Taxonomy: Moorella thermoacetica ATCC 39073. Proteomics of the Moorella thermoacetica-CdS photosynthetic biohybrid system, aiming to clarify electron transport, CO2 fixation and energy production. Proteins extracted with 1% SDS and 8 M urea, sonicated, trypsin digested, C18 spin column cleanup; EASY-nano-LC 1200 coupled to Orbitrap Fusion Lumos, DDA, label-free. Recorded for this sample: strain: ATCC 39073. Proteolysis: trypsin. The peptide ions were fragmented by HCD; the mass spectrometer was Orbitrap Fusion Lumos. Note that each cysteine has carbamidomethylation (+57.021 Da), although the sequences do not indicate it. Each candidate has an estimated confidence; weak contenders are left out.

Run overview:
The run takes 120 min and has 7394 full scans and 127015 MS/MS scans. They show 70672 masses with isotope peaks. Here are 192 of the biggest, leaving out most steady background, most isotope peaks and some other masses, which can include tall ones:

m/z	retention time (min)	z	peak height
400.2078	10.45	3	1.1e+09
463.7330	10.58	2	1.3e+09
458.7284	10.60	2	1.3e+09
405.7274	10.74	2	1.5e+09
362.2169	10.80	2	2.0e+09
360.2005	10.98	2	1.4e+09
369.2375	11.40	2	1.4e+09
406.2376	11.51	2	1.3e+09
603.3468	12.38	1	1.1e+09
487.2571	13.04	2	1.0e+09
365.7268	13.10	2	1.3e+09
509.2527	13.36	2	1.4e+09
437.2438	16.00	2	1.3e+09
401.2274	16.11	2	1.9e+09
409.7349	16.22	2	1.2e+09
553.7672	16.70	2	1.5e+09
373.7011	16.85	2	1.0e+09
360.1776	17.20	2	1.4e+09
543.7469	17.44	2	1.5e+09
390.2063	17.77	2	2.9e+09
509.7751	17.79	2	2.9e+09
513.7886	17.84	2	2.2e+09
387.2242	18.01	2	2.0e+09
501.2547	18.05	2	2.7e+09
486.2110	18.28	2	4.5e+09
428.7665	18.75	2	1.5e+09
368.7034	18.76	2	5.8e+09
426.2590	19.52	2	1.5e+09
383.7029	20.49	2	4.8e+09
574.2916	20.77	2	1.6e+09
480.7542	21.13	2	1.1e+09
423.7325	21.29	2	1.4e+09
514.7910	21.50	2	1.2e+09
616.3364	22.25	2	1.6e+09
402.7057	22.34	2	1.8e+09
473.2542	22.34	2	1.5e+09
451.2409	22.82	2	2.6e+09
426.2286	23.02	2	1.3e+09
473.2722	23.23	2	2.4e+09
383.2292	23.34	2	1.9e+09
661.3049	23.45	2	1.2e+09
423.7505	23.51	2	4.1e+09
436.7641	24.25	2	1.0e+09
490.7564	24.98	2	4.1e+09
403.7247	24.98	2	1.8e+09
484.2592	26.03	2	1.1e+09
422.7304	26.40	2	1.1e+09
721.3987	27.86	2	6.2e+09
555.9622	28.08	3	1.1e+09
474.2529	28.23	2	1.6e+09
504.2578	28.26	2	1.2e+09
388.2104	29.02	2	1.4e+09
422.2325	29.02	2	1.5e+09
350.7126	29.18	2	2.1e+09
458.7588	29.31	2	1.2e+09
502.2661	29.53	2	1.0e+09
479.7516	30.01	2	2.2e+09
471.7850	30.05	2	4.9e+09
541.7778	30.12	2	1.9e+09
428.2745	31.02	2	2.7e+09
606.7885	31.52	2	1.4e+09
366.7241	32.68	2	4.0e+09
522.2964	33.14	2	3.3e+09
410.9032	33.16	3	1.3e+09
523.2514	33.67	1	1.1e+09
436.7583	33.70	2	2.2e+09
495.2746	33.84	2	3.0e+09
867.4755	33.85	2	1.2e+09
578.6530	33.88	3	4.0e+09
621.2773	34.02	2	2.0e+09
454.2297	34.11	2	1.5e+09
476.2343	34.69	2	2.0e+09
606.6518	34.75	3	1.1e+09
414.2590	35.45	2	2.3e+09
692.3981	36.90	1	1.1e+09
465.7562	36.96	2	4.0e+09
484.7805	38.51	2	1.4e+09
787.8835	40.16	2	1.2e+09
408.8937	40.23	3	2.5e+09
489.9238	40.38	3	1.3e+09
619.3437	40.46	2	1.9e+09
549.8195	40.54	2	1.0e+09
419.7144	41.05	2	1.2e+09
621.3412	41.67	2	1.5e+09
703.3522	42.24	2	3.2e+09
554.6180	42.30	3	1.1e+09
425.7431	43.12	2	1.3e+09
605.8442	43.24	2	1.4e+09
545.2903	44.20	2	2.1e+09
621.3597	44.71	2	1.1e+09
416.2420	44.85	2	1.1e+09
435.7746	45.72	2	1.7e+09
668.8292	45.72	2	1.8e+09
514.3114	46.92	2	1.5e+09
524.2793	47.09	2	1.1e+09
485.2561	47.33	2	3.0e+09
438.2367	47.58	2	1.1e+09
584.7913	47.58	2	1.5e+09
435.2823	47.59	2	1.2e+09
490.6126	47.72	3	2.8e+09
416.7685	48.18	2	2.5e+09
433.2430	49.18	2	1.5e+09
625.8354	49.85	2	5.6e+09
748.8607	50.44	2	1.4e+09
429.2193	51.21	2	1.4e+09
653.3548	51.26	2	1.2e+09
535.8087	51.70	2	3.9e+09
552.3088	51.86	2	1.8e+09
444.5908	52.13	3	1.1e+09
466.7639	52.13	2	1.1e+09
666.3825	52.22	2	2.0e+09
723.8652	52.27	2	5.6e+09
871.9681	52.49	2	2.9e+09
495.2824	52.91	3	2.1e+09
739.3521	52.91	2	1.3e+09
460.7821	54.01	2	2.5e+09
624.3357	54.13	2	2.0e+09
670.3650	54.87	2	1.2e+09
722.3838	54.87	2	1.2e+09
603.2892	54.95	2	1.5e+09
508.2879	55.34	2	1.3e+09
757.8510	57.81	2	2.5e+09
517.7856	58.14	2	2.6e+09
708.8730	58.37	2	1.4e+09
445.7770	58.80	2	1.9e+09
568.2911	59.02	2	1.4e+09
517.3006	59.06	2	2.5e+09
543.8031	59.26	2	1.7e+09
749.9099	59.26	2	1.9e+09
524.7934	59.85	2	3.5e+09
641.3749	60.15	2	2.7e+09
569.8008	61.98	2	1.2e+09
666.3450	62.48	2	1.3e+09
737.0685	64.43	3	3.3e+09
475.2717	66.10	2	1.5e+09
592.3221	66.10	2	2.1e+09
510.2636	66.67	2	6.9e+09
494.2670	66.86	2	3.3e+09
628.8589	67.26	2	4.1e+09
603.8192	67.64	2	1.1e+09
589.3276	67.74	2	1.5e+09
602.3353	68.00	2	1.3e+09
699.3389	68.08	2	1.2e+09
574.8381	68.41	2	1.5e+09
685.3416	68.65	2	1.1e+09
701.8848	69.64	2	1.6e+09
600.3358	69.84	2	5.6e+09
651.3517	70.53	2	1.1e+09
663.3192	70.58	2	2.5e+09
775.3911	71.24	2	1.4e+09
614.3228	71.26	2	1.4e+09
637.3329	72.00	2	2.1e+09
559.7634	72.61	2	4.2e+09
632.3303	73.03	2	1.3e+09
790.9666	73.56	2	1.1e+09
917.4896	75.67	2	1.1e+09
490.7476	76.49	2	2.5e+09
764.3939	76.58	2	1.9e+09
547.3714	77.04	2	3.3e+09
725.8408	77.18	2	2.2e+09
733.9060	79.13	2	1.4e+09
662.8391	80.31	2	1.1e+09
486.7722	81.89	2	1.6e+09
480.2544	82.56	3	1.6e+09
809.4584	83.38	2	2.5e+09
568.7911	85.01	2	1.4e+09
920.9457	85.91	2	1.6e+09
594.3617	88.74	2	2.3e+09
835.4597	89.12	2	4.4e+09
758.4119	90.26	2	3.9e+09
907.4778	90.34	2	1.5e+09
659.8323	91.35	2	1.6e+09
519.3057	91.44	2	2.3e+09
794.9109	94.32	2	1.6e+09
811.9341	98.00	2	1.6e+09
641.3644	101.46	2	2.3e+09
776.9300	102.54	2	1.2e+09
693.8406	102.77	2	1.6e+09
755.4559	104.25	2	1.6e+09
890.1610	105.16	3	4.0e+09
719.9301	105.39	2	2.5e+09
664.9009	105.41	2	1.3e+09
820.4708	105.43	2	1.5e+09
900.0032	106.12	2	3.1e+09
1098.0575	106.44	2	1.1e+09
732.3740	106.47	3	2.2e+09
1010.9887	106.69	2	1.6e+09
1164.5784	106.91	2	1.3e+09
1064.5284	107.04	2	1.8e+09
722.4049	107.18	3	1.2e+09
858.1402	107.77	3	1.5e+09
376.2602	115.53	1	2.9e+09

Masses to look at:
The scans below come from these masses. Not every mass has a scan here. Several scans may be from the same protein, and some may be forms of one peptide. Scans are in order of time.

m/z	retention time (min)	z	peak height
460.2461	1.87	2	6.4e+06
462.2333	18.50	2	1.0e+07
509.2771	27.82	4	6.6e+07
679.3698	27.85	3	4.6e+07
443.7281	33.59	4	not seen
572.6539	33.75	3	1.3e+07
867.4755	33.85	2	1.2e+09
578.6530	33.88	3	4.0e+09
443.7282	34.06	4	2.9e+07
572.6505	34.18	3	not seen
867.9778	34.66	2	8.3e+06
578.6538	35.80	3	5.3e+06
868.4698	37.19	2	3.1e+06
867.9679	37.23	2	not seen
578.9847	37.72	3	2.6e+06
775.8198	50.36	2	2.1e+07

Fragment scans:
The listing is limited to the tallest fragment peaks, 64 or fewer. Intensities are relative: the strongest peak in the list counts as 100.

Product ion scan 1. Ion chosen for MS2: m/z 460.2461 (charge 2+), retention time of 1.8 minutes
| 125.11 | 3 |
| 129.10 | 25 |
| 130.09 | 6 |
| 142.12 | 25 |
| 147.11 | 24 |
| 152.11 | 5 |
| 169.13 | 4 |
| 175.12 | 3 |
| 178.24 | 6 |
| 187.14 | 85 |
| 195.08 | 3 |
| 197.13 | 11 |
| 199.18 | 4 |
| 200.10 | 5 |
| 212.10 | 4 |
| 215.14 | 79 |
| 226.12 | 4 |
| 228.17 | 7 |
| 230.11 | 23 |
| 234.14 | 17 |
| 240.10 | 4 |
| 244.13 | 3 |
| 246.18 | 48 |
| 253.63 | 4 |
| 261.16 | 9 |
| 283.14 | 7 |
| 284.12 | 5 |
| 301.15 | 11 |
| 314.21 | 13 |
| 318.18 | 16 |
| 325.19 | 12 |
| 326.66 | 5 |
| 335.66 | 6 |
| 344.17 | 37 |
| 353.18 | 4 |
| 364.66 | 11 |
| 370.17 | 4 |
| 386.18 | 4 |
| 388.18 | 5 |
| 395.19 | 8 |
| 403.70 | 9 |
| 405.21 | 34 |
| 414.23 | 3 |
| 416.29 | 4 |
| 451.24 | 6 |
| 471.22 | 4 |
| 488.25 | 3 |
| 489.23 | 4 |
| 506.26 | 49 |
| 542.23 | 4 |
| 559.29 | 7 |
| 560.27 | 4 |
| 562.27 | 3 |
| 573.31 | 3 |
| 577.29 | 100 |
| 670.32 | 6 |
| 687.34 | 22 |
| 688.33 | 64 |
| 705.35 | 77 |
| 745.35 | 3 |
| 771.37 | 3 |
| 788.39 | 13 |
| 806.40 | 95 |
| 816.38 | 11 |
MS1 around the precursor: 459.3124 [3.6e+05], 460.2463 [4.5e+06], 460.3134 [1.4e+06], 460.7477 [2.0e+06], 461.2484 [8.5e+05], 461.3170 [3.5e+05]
Explained peaks: y1 at 147.11, y2 at 261.16, y3 at 318.18, y4 at 405.21, y5 at 506.26, y5^2 at 253.63, y6 at 577.29, y7 at 705.35, y7^2 at 353.18, y8 at 806.40, y8^2 at 403.70, b2 at 215.14, b4 at 414.23, y1-H2O at 129.10, y1-NH3 at 130.09, y2-NH3 at 244.13, y3-NH3 at 301.15, y4-NH3 at 388.18, y5-H2O at 488.25, y5-NH3 at 489.23, y6-H2O at 559.29, y6-NH3 at 560.27, y7-H2O at 687.34, y7-NH3 at 688.33, y7-H2O^2 at 344.17, y8-H2O at 788.39, y8-NH3^2 at 395.19, b2-H2O at 197.13, b3-H2O at 325.19, a2 at 187.14, p-H2O^2 at 451.24, int. QA at 200.10, int. TQ-H2O at 212.10, int. TQ at 230.11
Assignment: ITQATSGNK
Chance of being right: 0.99
Protein: Copper amine oxidase-like protein (Moth_2343, Q2RG10)

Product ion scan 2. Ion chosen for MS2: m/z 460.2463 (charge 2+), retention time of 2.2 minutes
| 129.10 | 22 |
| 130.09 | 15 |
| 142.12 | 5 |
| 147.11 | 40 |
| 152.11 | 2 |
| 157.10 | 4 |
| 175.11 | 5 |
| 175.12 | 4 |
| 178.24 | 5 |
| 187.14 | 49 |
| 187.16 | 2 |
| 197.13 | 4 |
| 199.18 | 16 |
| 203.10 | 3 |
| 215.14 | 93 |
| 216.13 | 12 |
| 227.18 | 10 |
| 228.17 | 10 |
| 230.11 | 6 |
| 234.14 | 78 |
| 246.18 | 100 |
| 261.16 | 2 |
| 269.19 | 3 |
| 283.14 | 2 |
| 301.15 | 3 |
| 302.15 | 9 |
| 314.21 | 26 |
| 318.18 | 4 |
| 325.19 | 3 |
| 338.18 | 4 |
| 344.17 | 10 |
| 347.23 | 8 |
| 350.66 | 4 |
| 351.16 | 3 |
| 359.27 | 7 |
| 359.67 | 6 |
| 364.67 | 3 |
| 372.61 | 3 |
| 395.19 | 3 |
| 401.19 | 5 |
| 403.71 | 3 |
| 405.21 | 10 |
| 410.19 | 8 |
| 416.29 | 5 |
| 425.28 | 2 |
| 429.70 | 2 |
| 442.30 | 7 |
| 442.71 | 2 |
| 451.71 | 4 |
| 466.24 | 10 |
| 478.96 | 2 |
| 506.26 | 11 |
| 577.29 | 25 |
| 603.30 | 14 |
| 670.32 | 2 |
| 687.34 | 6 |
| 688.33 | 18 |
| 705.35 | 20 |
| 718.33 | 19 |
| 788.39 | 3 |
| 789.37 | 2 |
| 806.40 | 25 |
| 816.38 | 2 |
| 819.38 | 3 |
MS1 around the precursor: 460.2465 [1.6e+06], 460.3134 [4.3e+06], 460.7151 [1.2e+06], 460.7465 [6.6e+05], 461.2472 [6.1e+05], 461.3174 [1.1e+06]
The same precursor as scan 1 and at about the same time. Shared peaks include that scan's y2, y3, y4, y5, y6, y7, y8 and y8^2.
Explained peaks: y1 at 147.11, y2 at 261.16, y3 at 318.18, y4 at 405.21, y5 at 506.26, y6 at 577.29, y7 at 705.35, y8 at 806.40, y8^2 at 403.71, b2 at 215.14, y1-H2O at 129.10, y1-NH3 at 130.09, y3-NH3 at 301.15, y7-H2O at 687.34, y7-NH3 at 688.33, y7-H2O^2 at 344.17, y8-H2O at 788.39, y8-NH3 at 789.37, y8-NH3^2 at 395.19, b2-H2O at 197.13, b3-H2O at 325.19, a2 at 187.14, int. TQ at 230.11
Assignment: ITQATSGNK
Chance of being right: 0.99
Protein: Copper amine oxidase-like protein (Moth_2343, Q2RG10)

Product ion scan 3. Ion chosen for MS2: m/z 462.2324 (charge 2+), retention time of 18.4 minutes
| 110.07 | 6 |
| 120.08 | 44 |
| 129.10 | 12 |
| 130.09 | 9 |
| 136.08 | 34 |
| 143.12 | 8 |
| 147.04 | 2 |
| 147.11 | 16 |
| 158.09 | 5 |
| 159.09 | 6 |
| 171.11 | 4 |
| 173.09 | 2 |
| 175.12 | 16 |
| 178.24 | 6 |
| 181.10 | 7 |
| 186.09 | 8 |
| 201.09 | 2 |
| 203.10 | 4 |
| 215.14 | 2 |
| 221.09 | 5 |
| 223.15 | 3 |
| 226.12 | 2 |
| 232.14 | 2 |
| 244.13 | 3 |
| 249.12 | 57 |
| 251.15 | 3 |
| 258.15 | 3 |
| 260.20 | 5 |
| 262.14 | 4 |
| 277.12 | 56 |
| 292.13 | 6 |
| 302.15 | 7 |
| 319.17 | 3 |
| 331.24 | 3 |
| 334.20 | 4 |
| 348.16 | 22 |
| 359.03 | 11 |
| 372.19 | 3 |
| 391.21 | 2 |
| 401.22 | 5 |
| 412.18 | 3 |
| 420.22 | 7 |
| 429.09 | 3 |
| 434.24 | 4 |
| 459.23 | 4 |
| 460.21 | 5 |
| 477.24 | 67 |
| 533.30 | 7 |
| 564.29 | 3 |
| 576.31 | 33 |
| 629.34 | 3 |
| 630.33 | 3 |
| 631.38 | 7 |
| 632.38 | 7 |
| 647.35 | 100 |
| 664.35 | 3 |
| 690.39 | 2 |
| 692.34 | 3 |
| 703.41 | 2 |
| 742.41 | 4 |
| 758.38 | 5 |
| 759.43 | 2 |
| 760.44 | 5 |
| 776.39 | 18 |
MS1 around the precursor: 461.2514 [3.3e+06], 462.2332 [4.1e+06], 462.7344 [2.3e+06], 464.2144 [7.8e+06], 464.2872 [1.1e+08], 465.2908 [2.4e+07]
Explained peaks: y1 at 175.12, y2 at 232.14, y3 at 319.17, y4 at 420.22, y5 at 477.24, y6 at 576.31, y7 at 647.35, y8 at 776.39, b2 at 277.12, b3 at 348.16, y1-NH3 at 158.09, y3-NH3 at 302.15, y5-H2O at 459.23, y5-NH3 at 460.21, y7-H2O at 629.34, y7-NH3 at 630.33, y8-H2O at 758.38, a2 at 249.12, int. AV-CO at 143.12, int. AV at 171.11, int. EA-CO at 173.09, int. EA at 201.09, int. VGT at 258.15, immonium F at 120.08
Assignment: FEAVGTSGR
Chance of being right: 0.99
Protein: Copper amine oxidase-like protein (Moth_2343, Q2RG10)

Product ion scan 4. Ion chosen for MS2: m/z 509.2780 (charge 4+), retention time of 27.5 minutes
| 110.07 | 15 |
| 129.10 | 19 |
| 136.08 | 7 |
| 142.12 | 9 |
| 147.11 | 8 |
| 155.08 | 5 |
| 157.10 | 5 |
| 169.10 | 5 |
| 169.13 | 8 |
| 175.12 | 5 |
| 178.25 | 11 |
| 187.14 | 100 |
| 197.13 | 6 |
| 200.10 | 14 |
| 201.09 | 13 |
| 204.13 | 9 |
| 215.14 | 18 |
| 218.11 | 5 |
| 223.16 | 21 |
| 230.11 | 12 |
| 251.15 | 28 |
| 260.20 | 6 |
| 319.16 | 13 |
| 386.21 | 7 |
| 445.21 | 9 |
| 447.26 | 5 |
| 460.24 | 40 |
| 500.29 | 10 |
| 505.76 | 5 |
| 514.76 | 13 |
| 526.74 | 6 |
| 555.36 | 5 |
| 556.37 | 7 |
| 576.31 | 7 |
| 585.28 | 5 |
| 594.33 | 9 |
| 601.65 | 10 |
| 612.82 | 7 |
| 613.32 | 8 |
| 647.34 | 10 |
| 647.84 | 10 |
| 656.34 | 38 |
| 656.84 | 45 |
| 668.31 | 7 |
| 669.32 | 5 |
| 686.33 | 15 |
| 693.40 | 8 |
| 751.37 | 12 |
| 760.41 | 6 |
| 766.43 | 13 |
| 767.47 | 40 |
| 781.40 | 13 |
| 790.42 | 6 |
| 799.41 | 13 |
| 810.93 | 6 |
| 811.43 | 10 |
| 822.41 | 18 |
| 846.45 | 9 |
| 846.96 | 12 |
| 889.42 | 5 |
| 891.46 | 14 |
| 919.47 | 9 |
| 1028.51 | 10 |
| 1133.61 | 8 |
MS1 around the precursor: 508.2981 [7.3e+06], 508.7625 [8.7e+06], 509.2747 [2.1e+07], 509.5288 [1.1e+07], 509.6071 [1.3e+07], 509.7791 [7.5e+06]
Compared with scan 1, the neutral mass is about 1114.61 Da heavier. Shared peaks include that scan's b2 and y1. Moved by the same mass, divided by the ion's charge: scan 1's y5^2 to 810.93 (y15^2 here).
Explained peaks: y1 at 147.11, y2 at 204.13, y3 at 319.16, y4 at 447.26, y5 at 594.33, y6 at 693.40, y14^2 at 760.41, y15^2 at 810.93, y16^2 at 846.45, b2 at 215.14, y1-H2O at 129.10, y5-H2O at 576.31, b2-H2O at 197.13, b6-NH3 at 585.28, a2 at 187.14, y15^2 iso1 at 811.43, y16^2 iso1 at 846.96
Assignment: ITQATSGNKPTEIVFKDGK
Chance of being right: 0.99
Protein: Copper amine oxidase-like protein (Moth_2343, Q2RG10)

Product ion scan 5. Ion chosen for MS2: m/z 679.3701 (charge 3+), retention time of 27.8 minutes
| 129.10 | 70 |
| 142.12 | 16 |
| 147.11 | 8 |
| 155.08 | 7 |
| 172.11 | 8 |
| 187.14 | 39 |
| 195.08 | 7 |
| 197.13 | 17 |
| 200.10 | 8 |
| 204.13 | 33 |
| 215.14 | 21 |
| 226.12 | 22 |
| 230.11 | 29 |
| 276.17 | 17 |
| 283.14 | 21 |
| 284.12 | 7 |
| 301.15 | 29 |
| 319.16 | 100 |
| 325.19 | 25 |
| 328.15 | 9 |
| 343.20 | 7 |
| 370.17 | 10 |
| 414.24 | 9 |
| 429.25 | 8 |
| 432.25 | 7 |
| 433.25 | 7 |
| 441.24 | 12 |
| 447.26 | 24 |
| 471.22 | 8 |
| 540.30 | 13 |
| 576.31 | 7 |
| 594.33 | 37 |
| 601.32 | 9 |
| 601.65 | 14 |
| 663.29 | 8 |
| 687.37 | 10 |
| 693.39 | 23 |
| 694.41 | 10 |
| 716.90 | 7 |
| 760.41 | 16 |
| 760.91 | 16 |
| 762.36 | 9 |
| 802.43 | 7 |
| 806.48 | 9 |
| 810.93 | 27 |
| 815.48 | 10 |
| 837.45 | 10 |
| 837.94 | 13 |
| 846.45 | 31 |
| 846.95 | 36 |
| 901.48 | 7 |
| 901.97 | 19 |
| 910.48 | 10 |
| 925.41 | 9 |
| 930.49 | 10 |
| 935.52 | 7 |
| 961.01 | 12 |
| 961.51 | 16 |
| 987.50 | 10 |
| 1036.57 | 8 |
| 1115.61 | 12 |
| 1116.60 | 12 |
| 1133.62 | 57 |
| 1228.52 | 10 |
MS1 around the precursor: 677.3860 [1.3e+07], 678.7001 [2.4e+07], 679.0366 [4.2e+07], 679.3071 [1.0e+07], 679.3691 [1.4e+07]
Explained peaks: y1 at 147.11, y2 at 204.13, y3 at 319.16, y4 at 447.26, y5 at 594.33, y6 at 693.39, y7 at 806.48, y8 at 935.52, y9 at 1036.57, y10 at 1133.62, y13^2 at 716.90, y14^2 at 760.41, y15^2 at 810.93, y16^2 at 846.45, y17^2 at 910.48, y18^2 at 961.01, b2 at 215.14, b3 at 343.20, b4 at 414.24, b9 at 901.48, y1-H2O at 129.10, y3-H2O at 301.15, y4-H2O at 429.25, y5-H2O at 576.31, y10-H2O at 1115.61, y10-NH3 at 1116.60, y15-NH3^2 at 802.43, y16-H2O^2 at 837.45, y16-NH3^2 at 837.94, y17-NH3^2 at 901.97, b2-H2O at 197.13, b3-H2O at 325.19, a2 at 187.14, int. QA-CO at 172.11, int. QA at 200.10, int. TQ at 230.11, int. FK at 276.17, int. PTE at 328.15, int. PTEI at 441.24, int. PTEIV at 540.30, int. PTEIVF at 687.37, y14^2 iso1 at 760.91, y16^2 iso1 at 846.95, y18^2 iso1 at 961.51
Assignment: ITQATSGNKPTEIVFKDGK picked at isotope +2
Chance of being right: 0.99
Protein: Copper amine oxidase-like protein (Moth_2343, Q2RG10)

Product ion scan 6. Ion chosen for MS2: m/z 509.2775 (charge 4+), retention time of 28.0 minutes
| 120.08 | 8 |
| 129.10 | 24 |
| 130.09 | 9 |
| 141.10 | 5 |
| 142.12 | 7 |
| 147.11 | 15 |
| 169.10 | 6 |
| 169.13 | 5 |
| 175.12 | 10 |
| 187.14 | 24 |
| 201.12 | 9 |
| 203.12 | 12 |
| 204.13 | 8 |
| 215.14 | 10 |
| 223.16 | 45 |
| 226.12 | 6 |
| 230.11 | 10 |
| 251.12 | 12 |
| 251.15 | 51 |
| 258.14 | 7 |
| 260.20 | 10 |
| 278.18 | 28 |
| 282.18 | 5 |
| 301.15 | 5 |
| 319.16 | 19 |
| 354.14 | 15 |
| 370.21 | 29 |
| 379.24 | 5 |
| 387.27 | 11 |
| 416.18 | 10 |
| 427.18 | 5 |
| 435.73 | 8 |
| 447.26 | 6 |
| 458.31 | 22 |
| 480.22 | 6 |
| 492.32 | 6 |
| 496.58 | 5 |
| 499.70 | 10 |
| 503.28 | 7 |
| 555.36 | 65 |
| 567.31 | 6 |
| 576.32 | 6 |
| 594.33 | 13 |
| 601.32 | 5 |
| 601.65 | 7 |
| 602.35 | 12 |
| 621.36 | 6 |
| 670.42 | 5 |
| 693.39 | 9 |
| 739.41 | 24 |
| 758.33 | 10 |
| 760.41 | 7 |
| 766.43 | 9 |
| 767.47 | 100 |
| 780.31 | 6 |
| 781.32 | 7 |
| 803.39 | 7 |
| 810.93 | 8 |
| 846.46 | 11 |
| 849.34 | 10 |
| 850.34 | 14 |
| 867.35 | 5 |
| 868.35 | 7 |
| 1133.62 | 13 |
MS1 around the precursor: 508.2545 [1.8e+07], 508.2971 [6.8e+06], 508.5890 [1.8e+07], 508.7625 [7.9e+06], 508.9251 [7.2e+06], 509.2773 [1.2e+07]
Same precursor as scan 4 and at about the same time. Recurring here: that scan's y2, y3, y4, y5, y6, y14^2, y15^2 and y16^2.
Explained peaks: y1 at 147.11, y2 at 204.13, y3 at 319.16, y4 at 447.26, y5 at 594.33, y6 at 693.39, y10 at 1133.62, y10^2 at 567.31, y14^2 at 760.41, y15^2 at 810.93, y16^2 at 846.46, b2 at 215.14, y1-H2O at 129.10, y1-NH3 at 130.09, y3-H2O at 301.15, y5-H2O at 576.32, a2 at 187.14, immonium F at 120.08
Assignment: ITQATSGNKPTEIVFKDGK
Chance of being right: 0.99
Protein: Copper amine oxidase-like protein (Moth_2343, Q2RG10)
Probably mixed in: SEHPVDDSTPALVR, 3+, precursor 508.25. Ions: y1 at 175.12, b3 at 354.14, y3 at 387.27, y4 at 458.31, y5 at 555.36, b7 at 780.31, b8 at 867.35

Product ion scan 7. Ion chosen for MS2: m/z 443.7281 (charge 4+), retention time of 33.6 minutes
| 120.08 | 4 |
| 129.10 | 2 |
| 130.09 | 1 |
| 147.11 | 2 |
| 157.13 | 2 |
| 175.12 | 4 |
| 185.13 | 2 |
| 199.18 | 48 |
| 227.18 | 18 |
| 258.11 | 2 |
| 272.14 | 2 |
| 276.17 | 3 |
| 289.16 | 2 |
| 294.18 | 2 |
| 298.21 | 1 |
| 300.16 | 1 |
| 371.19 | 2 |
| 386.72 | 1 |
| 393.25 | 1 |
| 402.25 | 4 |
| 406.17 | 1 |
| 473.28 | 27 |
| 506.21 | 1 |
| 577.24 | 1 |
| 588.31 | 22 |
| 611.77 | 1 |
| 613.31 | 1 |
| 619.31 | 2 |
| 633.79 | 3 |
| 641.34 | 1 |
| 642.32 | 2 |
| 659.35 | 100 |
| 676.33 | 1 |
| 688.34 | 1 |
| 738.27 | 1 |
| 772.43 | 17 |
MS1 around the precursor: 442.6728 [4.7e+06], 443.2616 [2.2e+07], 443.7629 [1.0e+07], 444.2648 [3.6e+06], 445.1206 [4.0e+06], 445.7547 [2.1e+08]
Explained peaks: y1 at 147.11, y2 at 294.18, y3 at 393.25, b12^2 at 633.79, y1-H2O at 129.10, y1-NH3 at 130.09, immonium F at 120.08
Assignment: ITQATSGNKPTEIVFK, carrying a calcium ion in place of two protons (+37.947 Da) at an undetermined site
Chance of being right: 0.40
Protein: Copper amine oxidase-like protein (Moth_2343, Q2RG10), if the peptide is right

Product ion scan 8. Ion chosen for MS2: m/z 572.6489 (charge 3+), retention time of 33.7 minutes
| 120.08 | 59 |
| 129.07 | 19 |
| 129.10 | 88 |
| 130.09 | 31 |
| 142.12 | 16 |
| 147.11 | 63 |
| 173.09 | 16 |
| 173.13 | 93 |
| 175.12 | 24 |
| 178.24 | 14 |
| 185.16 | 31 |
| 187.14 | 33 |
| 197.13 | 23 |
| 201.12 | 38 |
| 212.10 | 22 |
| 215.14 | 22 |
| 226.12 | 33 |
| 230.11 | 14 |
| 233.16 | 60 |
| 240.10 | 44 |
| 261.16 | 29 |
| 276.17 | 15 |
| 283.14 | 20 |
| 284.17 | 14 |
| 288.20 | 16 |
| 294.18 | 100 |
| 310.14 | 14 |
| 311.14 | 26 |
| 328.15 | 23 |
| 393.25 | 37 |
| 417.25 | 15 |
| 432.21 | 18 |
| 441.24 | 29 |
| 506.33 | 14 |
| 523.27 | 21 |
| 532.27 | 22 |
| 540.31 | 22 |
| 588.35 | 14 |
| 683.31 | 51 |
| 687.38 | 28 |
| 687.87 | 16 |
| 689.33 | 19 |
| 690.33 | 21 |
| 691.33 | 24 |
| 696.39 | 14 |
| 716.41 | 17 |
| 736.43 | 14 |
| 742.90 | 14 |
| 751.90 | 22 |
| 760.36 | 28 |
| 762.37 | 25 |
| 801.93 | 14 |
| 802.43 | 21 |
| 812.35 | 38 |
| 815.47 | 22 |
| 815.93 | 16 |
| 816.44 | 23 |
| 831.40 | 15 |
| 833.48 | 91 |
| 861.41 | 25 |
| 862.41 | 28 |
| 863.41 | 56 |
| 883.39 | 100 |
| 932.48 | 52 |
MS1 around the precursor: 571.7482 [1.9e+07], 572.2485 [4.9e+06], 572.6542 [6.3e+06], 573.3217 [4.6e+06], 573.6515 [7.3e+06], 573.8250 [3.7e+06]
Explained peaks: y1 at 147.11, y2 at 294.18, y3 at 393.25, y3^2 at 197.13, y4 at 506.33, y6 at 736.43, y7 at 833.48, y7^2 at 417.25, y13^2 at 687.38, y15^2 at 801.93, b2 at 215.14, y1-H2O at 129.10, y1-NH3 at 130.09, y2-H2O at 276.17, y7-H2O at 815.47, y14-NH3^2 at 742.90, a2 at 187.14, int. QAT(-18.01) at 283.14, int. PTE-H2O at 310.14, int. PTE at 328.15, int. PTEI at 441.24, immonium F at 120.08, y15^2 iso1 at 802.43
Assignment: ITQAT(-18.01)SGNKPTEIVFK
Chance of being right: 0.40
Competing matches: ITQATS(-18.01)GNKPTEIVFK, 0.25; IT(-18.01)QATSGNKPTEIVFK, 0.20
The site of the modification is ambiguous.
Protein: Copper amine oxidase-like protein (Moth_2343, Q2RG10)

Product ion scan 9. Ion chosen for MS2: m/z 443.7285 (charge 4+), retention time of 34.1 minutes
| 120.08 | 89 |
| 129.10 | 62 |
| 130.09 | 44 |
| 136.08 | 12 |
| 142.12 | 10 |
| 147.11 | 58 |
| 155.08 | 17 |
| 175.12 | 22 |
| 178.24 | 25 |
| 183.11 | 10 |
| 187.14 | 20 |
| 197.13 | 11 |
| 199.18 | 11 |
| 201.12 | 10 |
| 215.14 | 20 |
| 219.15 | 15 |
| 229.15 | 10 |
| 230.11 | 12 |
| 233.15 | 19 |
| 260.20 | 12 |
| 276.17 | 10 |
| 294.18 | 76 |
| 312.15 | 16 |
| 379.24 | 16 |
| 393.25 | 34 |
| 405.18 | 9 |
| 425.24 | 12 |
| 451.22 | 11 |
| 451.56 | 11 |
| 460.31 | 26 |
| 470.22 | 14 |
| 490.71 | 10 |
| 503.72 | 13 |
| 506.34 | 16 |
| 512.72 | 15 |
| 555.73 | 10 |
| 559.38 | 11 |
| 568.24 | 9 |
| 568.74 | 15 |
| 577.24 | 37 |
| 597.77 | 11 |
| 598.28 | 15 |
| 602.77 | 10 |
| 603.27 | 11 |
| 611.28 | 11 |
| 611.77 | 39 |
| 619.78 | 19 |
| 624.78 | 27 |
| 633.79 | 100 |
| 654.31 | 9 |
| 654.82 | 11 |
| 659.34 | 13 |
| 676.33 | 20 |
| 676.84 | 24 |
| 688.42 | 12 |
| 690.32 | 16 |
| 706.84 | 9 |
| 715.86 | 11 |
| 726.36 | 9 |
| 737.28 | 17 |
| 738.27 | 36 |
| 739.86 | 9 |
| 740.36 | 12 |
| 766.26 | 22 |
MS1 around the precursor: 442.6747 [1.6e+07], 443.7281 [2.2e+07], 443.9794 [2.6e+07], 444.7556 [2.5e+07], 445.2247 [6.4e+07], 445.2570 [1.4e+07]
Explained peaks: y1 at 147.11, y2 at 294.18, y3 at 393.25, y3^2 at 197.13, y4 at 506.34, b2 at 215.14, b7 at 659.34, b12^2 at 633.79, b13^2 at 690.32, b14^2 at 739.86, y1-H2O at 129.10, y1-NH3 at 130.09, y2-H2O at 276.17, y13-NH3^2 at 706.84, b12-H2O^2 at 624.78, a2 at 187.14, int. TQ at 230.11, immonium F at 120.08, b14^2 iso1 at 740.36
Assignment: ITQATSGNKPTEIVFK and a calcium ion in place of two protons (+37.947 Da), position not fixed by the fragments
Chance of being right: 0.40
Protein: Copper amine oxidase-like protein (Moth_2343, Q2RG10), if the peptide is right

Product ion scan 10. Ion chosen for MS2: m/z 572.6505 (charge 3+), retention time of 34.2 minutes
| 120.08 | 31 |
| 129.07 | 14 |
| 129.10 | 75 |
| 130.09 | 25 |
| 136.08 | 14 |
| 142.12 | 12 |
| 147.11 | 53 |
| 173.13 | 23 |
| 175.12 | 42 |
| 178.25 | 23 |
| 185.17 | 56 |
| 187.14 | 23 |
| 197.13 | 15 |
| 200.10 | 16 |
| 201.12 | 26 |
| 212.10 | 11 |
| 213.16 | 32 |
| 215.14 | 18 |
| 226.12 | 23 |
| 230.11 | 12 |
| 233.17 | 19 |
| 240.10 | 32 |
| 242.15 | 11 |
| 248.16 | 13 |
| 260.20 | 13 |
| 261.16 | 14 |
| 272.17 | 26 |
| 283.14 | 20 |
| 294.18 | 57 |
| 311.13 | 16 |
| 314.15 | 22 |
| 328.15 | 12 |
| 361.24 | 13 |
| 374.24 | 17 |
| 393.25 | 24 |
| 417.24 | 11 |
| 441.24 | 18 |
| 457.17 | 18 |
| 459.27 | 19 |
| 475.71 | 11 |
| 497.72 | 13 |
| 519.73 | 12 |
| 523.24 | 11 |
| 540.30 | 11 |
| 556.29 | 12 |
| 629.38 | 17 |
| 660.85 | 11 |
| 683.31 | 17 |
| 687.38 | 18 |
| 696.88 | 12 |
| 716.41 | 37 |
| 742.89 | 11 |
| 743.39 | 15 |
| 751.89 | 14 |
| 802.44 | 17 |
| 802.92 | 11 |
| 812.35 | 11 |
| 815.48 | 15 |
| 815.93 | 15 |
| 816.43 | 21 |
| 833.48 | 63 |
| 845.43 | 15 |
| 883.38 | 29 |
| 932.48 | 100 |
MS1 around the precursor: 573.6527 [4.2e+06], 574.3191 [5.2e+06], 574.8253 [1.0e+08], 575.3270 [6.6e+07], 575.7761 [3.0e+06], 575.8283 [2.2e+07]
Explained peaks: y1 at 147.11, y2 at 294.18, y3 at 393.25, y3^2 at 197.13, y7 at 833.48, y7^2 at 417.24, y13^2 at 687.38, b2 at 215.14, y1-H2O at 129.10, y1-NH3 at 130.09, y14-NH3^2 at 742.89, a2 at 187.14, int. QAT(-18.01) at 283.14, int. PTE at 328.15, int. PTEI at 441.24, immonium F at 120.08, y14-NH3^2 iso1 at 743.39
Assignment: ITQAT(-18.01)SGNKPTEIVFK
Chance of being right: 0.20
Competing matches: ITQATS(-18.01)GNKPTEIVFK, 0.10; IT(-18.01)QATSGNKPTEIVFK, 0.05
The site of the modification is ambiguous.
Protein: Copper amine oxidase-like protein (Moth_2343, Q2RG10), if the peptide is right

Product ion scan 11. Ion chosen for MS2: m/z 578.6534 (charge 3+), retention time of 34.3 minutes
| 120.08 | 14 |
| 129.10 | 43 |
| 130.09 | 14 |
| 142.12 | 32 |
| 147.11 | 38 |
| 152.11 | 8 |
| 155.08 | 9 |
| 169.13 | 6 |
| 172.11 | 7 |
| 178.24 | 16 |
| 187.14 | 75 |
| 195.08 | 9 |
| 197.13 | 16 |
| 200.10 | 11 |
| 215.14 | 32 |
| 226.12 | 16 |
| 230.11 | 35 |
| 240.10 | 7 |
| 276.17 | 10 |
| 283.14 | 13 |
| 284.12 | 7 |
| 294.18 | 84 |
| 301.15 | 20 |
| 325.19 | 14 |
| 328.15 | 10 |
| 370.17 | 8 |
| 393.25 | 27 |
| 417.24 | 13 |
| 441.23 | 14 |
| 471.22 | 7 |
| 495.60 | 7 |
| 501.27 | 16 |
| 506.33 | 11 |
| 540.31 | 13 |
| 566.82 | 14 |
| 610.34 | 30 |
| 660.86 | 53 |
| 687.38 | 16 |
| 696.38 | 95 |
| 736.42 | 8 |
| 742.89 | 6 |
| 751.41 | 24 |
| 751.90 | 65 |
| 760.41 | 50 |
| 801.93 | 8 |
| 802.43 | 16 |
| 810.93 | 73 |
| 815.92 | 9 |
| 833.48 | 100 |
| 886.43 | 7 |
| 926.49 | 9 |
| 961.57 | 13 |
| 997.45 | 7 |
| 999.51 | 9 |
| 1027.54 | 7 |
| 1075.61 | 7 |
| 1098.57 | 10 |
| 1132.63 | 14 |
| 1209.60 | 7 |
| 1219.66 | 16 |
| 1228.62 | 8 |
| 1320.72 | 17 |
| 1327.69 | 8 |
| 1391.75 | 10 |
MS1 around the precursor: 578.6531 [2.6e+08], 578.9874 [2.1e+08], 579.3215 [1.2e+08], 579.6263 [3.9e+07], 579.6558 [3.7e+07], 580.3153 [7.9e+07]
Relative to scan 6, this peptide measures about 300.14 Da lighter. Recurring here: that scan's b2 and y1. Shifted by that mass, divided by the ion's charge: scan 6's y5 to 294.18 (y2 here), y6 to 393.25 (y3 here), y10 to 833.48 (y7 here), y10^2 to 417.24 (y7^2 here), y14^2 to 610.34 (y11^2 here).
Explained peaks: y1 at 147.11, y2 at 294.18, y3 at 393.25, y3^2 at 197.13, y4 at 506.33, y6 at 736.42, y7 at 833.48, y7^2 at 417.24, y8 at 961.57, y9 at 1075.61, y10 at 1132.63, y10^2 at 566.82, y11 at 1219.66, y11^2 at 610.34, y12 at 1320.72, y12^2 at 660.86, y13 at 1391.75, y13^2 at 696.38, y14^2 at 760.41, y15^2 at 810.93, b2 at 215.14, b12 at 1228.62, y1-H2O at 129.10, y1-NH3 at 130.09, y2-H2O at 276.17, y13-H2O^2 at 687.38, y14-H2O^2 at 751.41, y14-NH3^2 at 751.90, y15-H2O^2 at 801.93, y15-NH3^2 at 802.43, b3-H2O at 325.19, a2 at 187.14, int. QA-CO at 172.11, int. QA at 200.10, int. TQ at 230.11, int. TQA-H2O at 283.14, int. TQA at 301.15, int. PTE at 328.15, int. PTEI at 441.23, immonium F at 120.08
Assignment: ITQATSGNKPTEIVFK
Chance of being right: 0.99
Protein: Copper amine oxidase-like protein (Moth_2343, Q2RG10)

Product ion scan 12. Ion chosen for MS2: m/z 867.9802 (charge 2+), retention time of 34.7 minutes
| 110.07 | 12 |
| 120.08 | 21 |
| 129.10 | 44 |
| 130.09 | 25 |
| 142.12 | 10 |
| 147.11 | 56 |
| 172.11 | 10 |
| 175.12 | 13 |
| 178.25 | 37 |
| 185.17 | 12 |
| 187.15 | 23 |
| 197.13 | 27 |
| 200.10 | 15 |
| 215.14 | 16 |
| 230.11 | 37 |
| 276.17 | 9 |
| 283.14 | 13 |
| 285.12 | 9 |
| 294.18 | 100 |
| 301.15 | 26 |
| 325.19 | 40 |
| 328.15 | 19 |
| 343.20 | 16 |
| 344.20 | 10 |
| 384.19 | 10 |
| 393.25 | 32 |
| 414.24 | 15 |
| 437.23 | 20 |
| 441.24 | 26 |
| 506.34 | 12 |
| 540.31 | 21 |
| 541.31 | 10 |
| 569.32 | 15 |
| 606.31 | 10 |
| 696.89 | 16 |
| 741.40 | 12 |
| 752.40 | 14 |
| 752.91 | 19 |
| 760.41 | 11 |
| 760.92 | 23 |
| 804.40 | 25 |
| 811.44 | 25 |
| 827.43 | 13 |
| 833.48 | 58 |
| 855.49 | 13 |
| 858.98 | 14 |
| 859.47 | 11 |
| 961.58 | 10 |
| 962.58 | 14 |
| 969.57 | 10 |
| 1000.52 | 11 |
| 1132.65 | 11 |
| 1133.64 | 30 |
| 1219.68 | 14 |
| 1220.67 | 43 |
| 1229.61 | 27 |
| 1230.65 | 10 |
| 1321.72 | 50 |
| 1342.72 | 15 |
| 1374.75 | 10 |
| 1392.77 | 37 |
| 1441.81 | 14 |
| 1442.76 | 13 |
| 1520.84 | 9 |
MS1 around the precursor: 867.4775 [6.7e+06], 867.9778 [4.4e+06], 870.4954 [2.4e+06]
Relative to scan 11, the neutral mass is about 1.01 Da heavier. Recurring here: scan 11's b2, y1, y2, y3, y4, y7 and y8. Shifted by that mass: scan 11's b12 to 1229.61, y10 to 1133.64, y11 to 1220.67, y12 to 1321.72, y13 to 1392.77.
Explained peaks: y1 at 147.11, y2 at 294.18, y3 at 393.25, y4 at 506.34, y7 at 833.48, y8 at 961.58, y10 at 1133.64, y11 at 1220.67, y12 at 1321.72, y13 at 1392.77, y13^2 at 696.89, y14 at 1520.84, y14^2 at 760.92, y15^2 at 811.44, b2 at 215.14, b3 at 343.20, b4 at 414.24, b12 at 1229.61, b13 at 1342.72, y1-H2O at 129.10, y1-NH3 at 130.09, y2-H2O at 276.17, y13-H2O at 1374.75, y14-NH3^2 at 752.40, b2-H2O at 197.13, b3-H2O at 325.19, b12-H2O^2 at 606.31, a2 at 187.15, p-H2O^2 at 858.98, p-NH3^2 at 859.47, int. QA-CO at 172.11, int. QA at 200.10, int. TQ at 230.11, int. TQA-H2O at 283.14, int. TQA at 301.15, int. PTE at 328.15, int. PTEI at 441.24, int. PTEIV at 540.31, immonium F at 120.08
Assignment: ITQATSGN(+0.98)KPTEIVFK
Chance of being right: 0.90
Protein: Copper amine oxidase-like protein (Moth_2343, Q2RG10)

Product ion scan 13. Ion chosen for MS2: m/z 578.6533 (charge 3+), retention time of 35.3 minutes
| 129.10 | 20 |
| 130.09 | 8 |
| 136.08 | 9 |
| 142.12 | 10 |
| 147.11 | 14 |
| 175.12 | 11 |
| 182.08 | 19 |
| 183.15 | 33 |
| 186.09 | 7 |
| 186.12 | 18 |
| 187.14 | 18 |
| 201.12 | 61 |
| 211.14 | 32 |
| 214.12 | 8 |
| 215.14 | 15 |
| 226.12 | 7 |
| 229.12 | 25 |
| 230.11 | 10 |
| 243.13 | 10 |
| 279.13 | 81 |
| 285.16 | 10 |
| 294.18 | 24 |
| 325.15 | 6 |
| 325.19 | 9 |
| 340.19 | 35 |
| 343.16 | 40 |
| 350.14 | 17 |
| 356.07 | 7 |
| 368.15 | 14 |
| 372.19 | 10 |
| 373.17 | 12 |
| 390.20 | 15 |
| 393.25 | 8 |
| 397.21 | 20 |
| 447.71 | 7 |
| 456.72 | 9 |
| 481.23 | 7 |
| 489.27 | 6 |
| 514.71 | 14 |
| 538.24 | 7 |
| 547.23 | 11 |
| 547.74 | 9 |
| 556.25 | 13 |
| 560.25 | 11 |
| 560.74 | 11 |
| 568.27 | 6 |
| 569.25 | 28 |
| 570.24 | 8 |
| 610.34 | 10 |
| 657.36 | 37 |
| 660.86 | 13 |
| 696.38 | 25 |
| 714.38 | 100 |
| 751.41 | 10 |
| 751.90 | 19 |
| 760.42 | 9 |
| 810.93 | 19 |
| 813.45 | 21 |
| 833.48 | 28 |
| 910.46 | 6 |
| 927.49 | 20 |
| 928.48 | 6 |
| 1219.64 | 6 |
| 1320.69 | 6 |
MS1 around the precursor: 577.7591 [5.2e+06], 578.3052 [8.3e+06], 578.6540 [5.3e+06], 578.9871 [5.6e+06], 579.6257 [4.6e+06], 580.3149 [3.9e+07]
The same precursor as scan 11. The peaks in common include scan 11's y2, y3, y7, y11^2, y12^2, y13^2, y14^2 and y15^2.
Explained peaks: y1 at 147.11, y2 at 294.18, y3 at 393.25, y7 at 833.48, y11^2 at 610.34, y12^2 at 660.86, y13^2 at 696.38, y14^2 at 760.42, y15^2 at 810.93, b2 at 215.14, y1-H2O at 129.10, y1-NH3 at 130.09, y14-H2O^2 at 751.41, y14-NH3^2 at 751.90, b3-H2O at 325.19, b4-NH3 at 397.21, a2 at 187.14, int. EIVF at 489.27
Assignment: ITQATSGNKPTEIVFK
Chance of being right: 0.99
Protein: Copper amine oxidase-like protein (Moth_2343, Q2RG10)

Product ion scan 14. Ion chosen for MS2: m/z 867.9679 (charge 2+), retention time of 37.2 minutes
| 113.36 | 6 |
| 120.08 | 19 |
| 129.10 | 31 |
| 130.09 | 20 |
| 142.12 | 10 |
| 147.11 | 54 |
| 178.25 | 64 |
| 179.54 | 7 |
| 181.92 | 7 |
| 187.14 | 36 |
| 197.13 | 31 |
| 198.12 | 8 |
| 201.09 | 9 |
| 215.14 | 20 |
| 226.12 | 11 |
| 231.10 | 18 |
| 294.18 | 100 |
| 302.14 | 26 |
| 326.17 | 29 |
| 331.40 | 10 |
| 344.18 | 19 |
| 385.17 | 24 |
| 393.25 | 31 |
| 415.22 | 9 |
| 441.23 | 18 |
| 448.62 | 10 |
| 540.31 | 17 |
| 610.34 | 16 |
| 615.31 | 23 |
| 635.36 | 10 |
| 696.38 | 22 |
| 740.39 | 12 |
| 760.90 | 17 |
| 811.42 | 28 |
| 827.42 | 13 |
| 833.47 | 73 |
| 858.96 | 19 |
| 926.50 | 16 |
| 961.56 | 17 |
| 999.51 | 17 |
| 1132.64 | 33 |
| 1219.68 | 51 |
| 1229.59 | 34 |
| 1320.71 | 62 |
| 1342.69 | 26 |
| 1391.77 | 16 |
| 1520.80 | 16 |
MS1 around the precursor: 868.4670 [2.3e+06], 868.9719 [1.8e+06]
The same precursor as scan 12, but 3 min later. A modification may sit on another residue here, which would move the fragments between the two sites. Recurring here: that scan's y1, y2, y3, y7, y8, y14, y14^2 and y15^2.
Explained peaks: y1 at 147.11, y2 at 294.18, y3 at 393.25, y7 at 833.47, y8 at 961.56, y10 at 1132.64, y11 at 1219.68, y11^2 at 610.34, y12 at 1320.71, y13 at 1391.77, y13^2 at 696.38, y14 at 1520.80, y14^2 at 760.90, y15^2 at 811.42, b2 at 215.14, b3 at 344.18, b4 at 415.22, b10 at 999.51, b12 at 1229.59, b12^2 at 615.31, b13 at 1342.69, y1-H2O at 129.10, y1-NH3 at 130.09, b2-H2O at 197.13, b3-H2O at 326.17, a2 at 187.14, p-H2O^2 at 858.96, int. Q(+0.98)A at 201.09, int. TQ(+0.98) at 231.10, int. TQ(+0.98)A at 302.14, int. PTEI at 441.23, int. PTEIV at 540.31, immonium F at 120.08
Assignment: ITQ(+0.98)ATSGNKPTEIVFK
Chance of being right: 0.99
Protein: Copper amine oxidase-like protein (Moth_2343, Q2RG10)

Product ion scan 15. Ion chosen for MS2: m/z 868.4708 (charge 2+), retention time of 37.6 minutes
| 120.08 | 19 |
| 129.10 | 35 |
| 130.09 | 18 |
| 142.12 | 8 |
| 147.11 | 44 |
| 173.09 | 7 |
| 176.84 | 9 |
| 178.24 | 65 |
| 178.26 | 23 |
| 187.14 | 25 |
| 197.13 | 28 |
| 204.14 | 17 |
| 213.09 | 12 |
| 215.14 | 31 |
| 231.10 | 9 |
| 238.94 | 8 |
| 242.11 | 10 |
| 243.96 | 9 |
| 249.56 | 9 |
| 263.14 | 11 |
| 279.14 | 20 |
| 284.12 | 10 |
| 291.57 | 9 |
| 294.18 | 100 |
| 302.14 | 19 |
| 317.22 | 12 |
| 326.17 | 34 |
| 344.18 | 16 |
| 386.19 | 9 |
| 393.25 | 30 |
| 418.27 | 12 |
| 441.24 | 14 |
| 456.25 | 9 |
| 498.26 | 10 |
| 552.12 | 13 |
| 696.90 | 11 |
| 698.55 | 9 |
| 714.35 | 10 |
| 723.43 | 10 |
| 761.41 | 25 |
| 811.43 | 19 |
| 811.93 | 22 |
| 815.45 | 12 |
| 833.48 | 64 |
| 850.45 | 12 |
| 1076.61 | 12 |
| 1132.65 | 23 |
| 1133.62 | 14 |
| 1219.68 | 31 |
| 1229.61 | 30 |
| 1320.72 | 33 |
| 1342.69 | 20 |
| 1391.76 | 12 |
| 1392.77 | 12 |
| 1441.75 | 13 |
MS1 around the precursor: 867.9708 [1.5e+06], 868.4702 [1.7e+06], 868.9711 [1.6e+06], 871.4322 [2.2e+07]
Explained peaks: y1 at 147.11, y2 at 294.18, y3 at 393.25, y7 at 833.48, y10 at 1132.65, y11 at 1219.68, y12 at 1320.72, y13 at 1391.76, y15^2 at 811.43, b2 at 215.14, b3 at 344.18, b12 at 1229.61, b13 at 1342.69, b14 at 1441.75, y1-H2O at 129.10, y1-NH3 at 130.09, b2-H2O at 197.13, b3-H2O at 326.17, b5-H2O at 498.26, a2 at 187.14, int. AT at 173.09, int. TQ(+0.98)-H2O at 213.09, int. TQ(+0.98) at 231.10, int. TQ(+0.98)A-H2O at 284.12, int. TQ(+0.98)A at 302.14, int. PTEI at 441.24, int. KPTE at 456.25, immonium F at 120.08, y15^2 iso1 at 811.93, y13 iso1 at 1392.77
Assignment: ITQ(+0.98)ATSGNKPTEIVFK picked at isotope +1
Chance of being right: 0.90
Protein: Copper amine oxidase-like protein (Moth_2343, Q2RG10)

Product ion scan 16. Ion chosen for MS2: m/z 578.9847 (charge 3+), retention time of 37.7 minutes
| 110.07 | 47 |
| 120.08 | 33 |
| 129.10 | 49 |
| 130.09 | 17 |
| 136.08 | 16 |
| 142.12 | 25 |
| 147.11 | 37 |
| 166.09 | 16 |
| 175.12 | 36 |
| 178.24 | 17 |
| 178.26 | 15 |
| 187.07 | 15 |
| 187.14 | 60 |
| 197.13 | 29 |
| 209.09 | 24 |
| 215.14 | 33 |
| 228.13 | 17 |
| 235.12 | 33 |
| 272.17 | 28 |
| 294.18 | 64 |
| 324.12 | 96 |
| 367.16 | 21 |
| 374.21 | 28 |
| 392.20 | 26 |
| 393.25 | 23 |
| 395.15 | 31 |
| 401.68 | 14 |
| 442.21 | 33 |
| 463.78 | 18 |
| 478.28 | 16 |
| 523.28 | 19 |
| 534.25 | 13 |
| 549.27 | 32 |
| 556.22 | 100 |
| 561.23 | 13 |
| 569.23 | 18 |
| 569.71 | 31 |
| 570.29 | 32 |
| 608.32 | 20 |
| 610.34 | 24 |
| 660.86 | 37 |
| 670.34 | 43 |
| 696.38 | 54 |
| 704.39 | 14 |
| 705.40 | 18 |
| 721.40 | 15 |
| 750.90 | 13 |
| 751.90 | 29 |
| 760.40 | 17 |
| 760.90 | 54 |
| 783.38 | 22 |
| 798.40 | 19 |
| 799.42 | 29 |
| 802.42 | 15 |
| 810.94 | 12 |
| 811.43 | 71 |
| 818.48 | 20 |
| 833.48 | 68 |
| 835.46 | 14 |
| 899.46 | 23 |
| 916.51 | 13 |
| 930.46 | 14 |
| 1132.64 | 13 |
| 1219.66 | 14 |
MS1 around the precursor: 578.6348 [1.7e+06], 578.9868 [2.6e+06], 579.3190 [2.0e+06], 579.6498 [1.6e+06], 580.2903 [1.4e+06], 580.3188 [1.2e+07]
Explained peaks: y1 at 147.11, y2 at 294.18, y3 at 393.25, y3^2 at 197.13, y7 at 833.48, y10 at 1132.64, y11 at 1219.66, y11^2 at 610.34, y12^2 at 660.86, y13^2 at 696.38, y14^2 at 760.40, y15^2 at 810.94, b2 at 215.14, y1-H2O at 129.10, y1-NH3 at 130.09, y14-NH3^2 at 751.90, y15-NH3^2 at 802.42, a2 at 187.14, immonium F at 120.08, y14^2 iso1 at 760.90
Assignment: ITQATSGNKPTEIVFK picked at isotope +1
Chance of being right: 0.50
Competing matches: ITQ(+0.98)ATSGNKPTEIVFK, 0.40
Deamidation and a 13C precursor both add about 1 Da.
Protein: Copper amine oxidase-like protein (Moth_2343, Q2RG10)

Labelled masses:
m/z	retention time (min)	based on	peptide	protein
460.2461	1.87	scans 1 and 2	ITQATSGNK	Copper amine oxidase-like protein (Q2RG10)
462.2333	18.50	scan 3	FEAVGTSGR	Copper amine oxidase-like protein (Q2RG10)
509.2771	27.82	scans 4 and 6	ITQATSGNKPTEIVFKDGK	Copper amine oxidase-like protein (Q2RG10)
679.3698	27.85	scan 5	ITQATSGNKPTEIVFKDGK picked at isotope +2	Copper amine oxidase-like protein (Q2RG10)
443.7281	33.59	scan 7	ITQATSGNKPTEIVFK, carrying a calcium ion in place of two protons (+37.947 Da) at an undetermined site (only a guess)	Copper amine oxidase-like protein (Q2RG10), if the peptide is right
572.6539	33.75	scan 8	ITQAT(-18.01)SGNKPTEIVFK (site uncertain)	Copper amine oxidase-like protein (Q2RG10)
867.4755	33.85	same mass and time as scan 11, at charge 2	ITQATSGNKPTEIVFK	Copper amine oxidase-like protein (Q2RG10)
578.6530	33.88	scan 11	ITQATSGNKPTEIVFK	Copper amine oxidase-like protein (Q2RG10)
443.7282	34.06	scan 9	ITQATSGNKPTEIVFK + a calcium ion in place of two protons (+37.947 Da) (site open) (only a guess)	Copper amine oxidase-like protein (Q2RG10), if the peptide is right
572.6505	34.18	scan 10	ITQAT(-18.01)SGNKPTEIVFK (only a guess)	Copper amine oxidase-like protein (Q2RG10), if the peptide is right
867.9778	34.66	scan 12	ITQATSGN(+0.98)KPTEIVFK	Copper amine oxidase-like protein (Q2RG10)
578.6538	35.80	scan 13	ITQATSGNKPTEIVFK	Copper amine oxidase-like protein (Q2RG10)
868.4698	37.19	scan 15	ITQ(+0.98)ATSGNKPTEIVFK picked at isotope +1	Copper amine oxidase-like protein (Q2RG10)
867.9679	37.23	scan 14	ITQ(+0.98)ATSGNKPTEIVFK	Copper amine oxidase-like protein (Q2RG10)
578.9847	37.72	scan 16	ITQATSGNKPTEIVFK picked at isotope +1 (uncertain)	Copper amine oxidase-like protein (Q2RG10)
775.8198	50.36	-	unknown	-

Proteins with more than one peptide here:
- Scans 1, 2, 3, 4, 5, 6, 8, 11, 12, 13, 14, 15 and 16: 4 peptides of Copper amine oxidase-like protein (Moth_2343, Q2RG10). These scans cover residues 392-400 and 406-424 of its 751 residues. Scans 7, 9 and 10 may belong here too.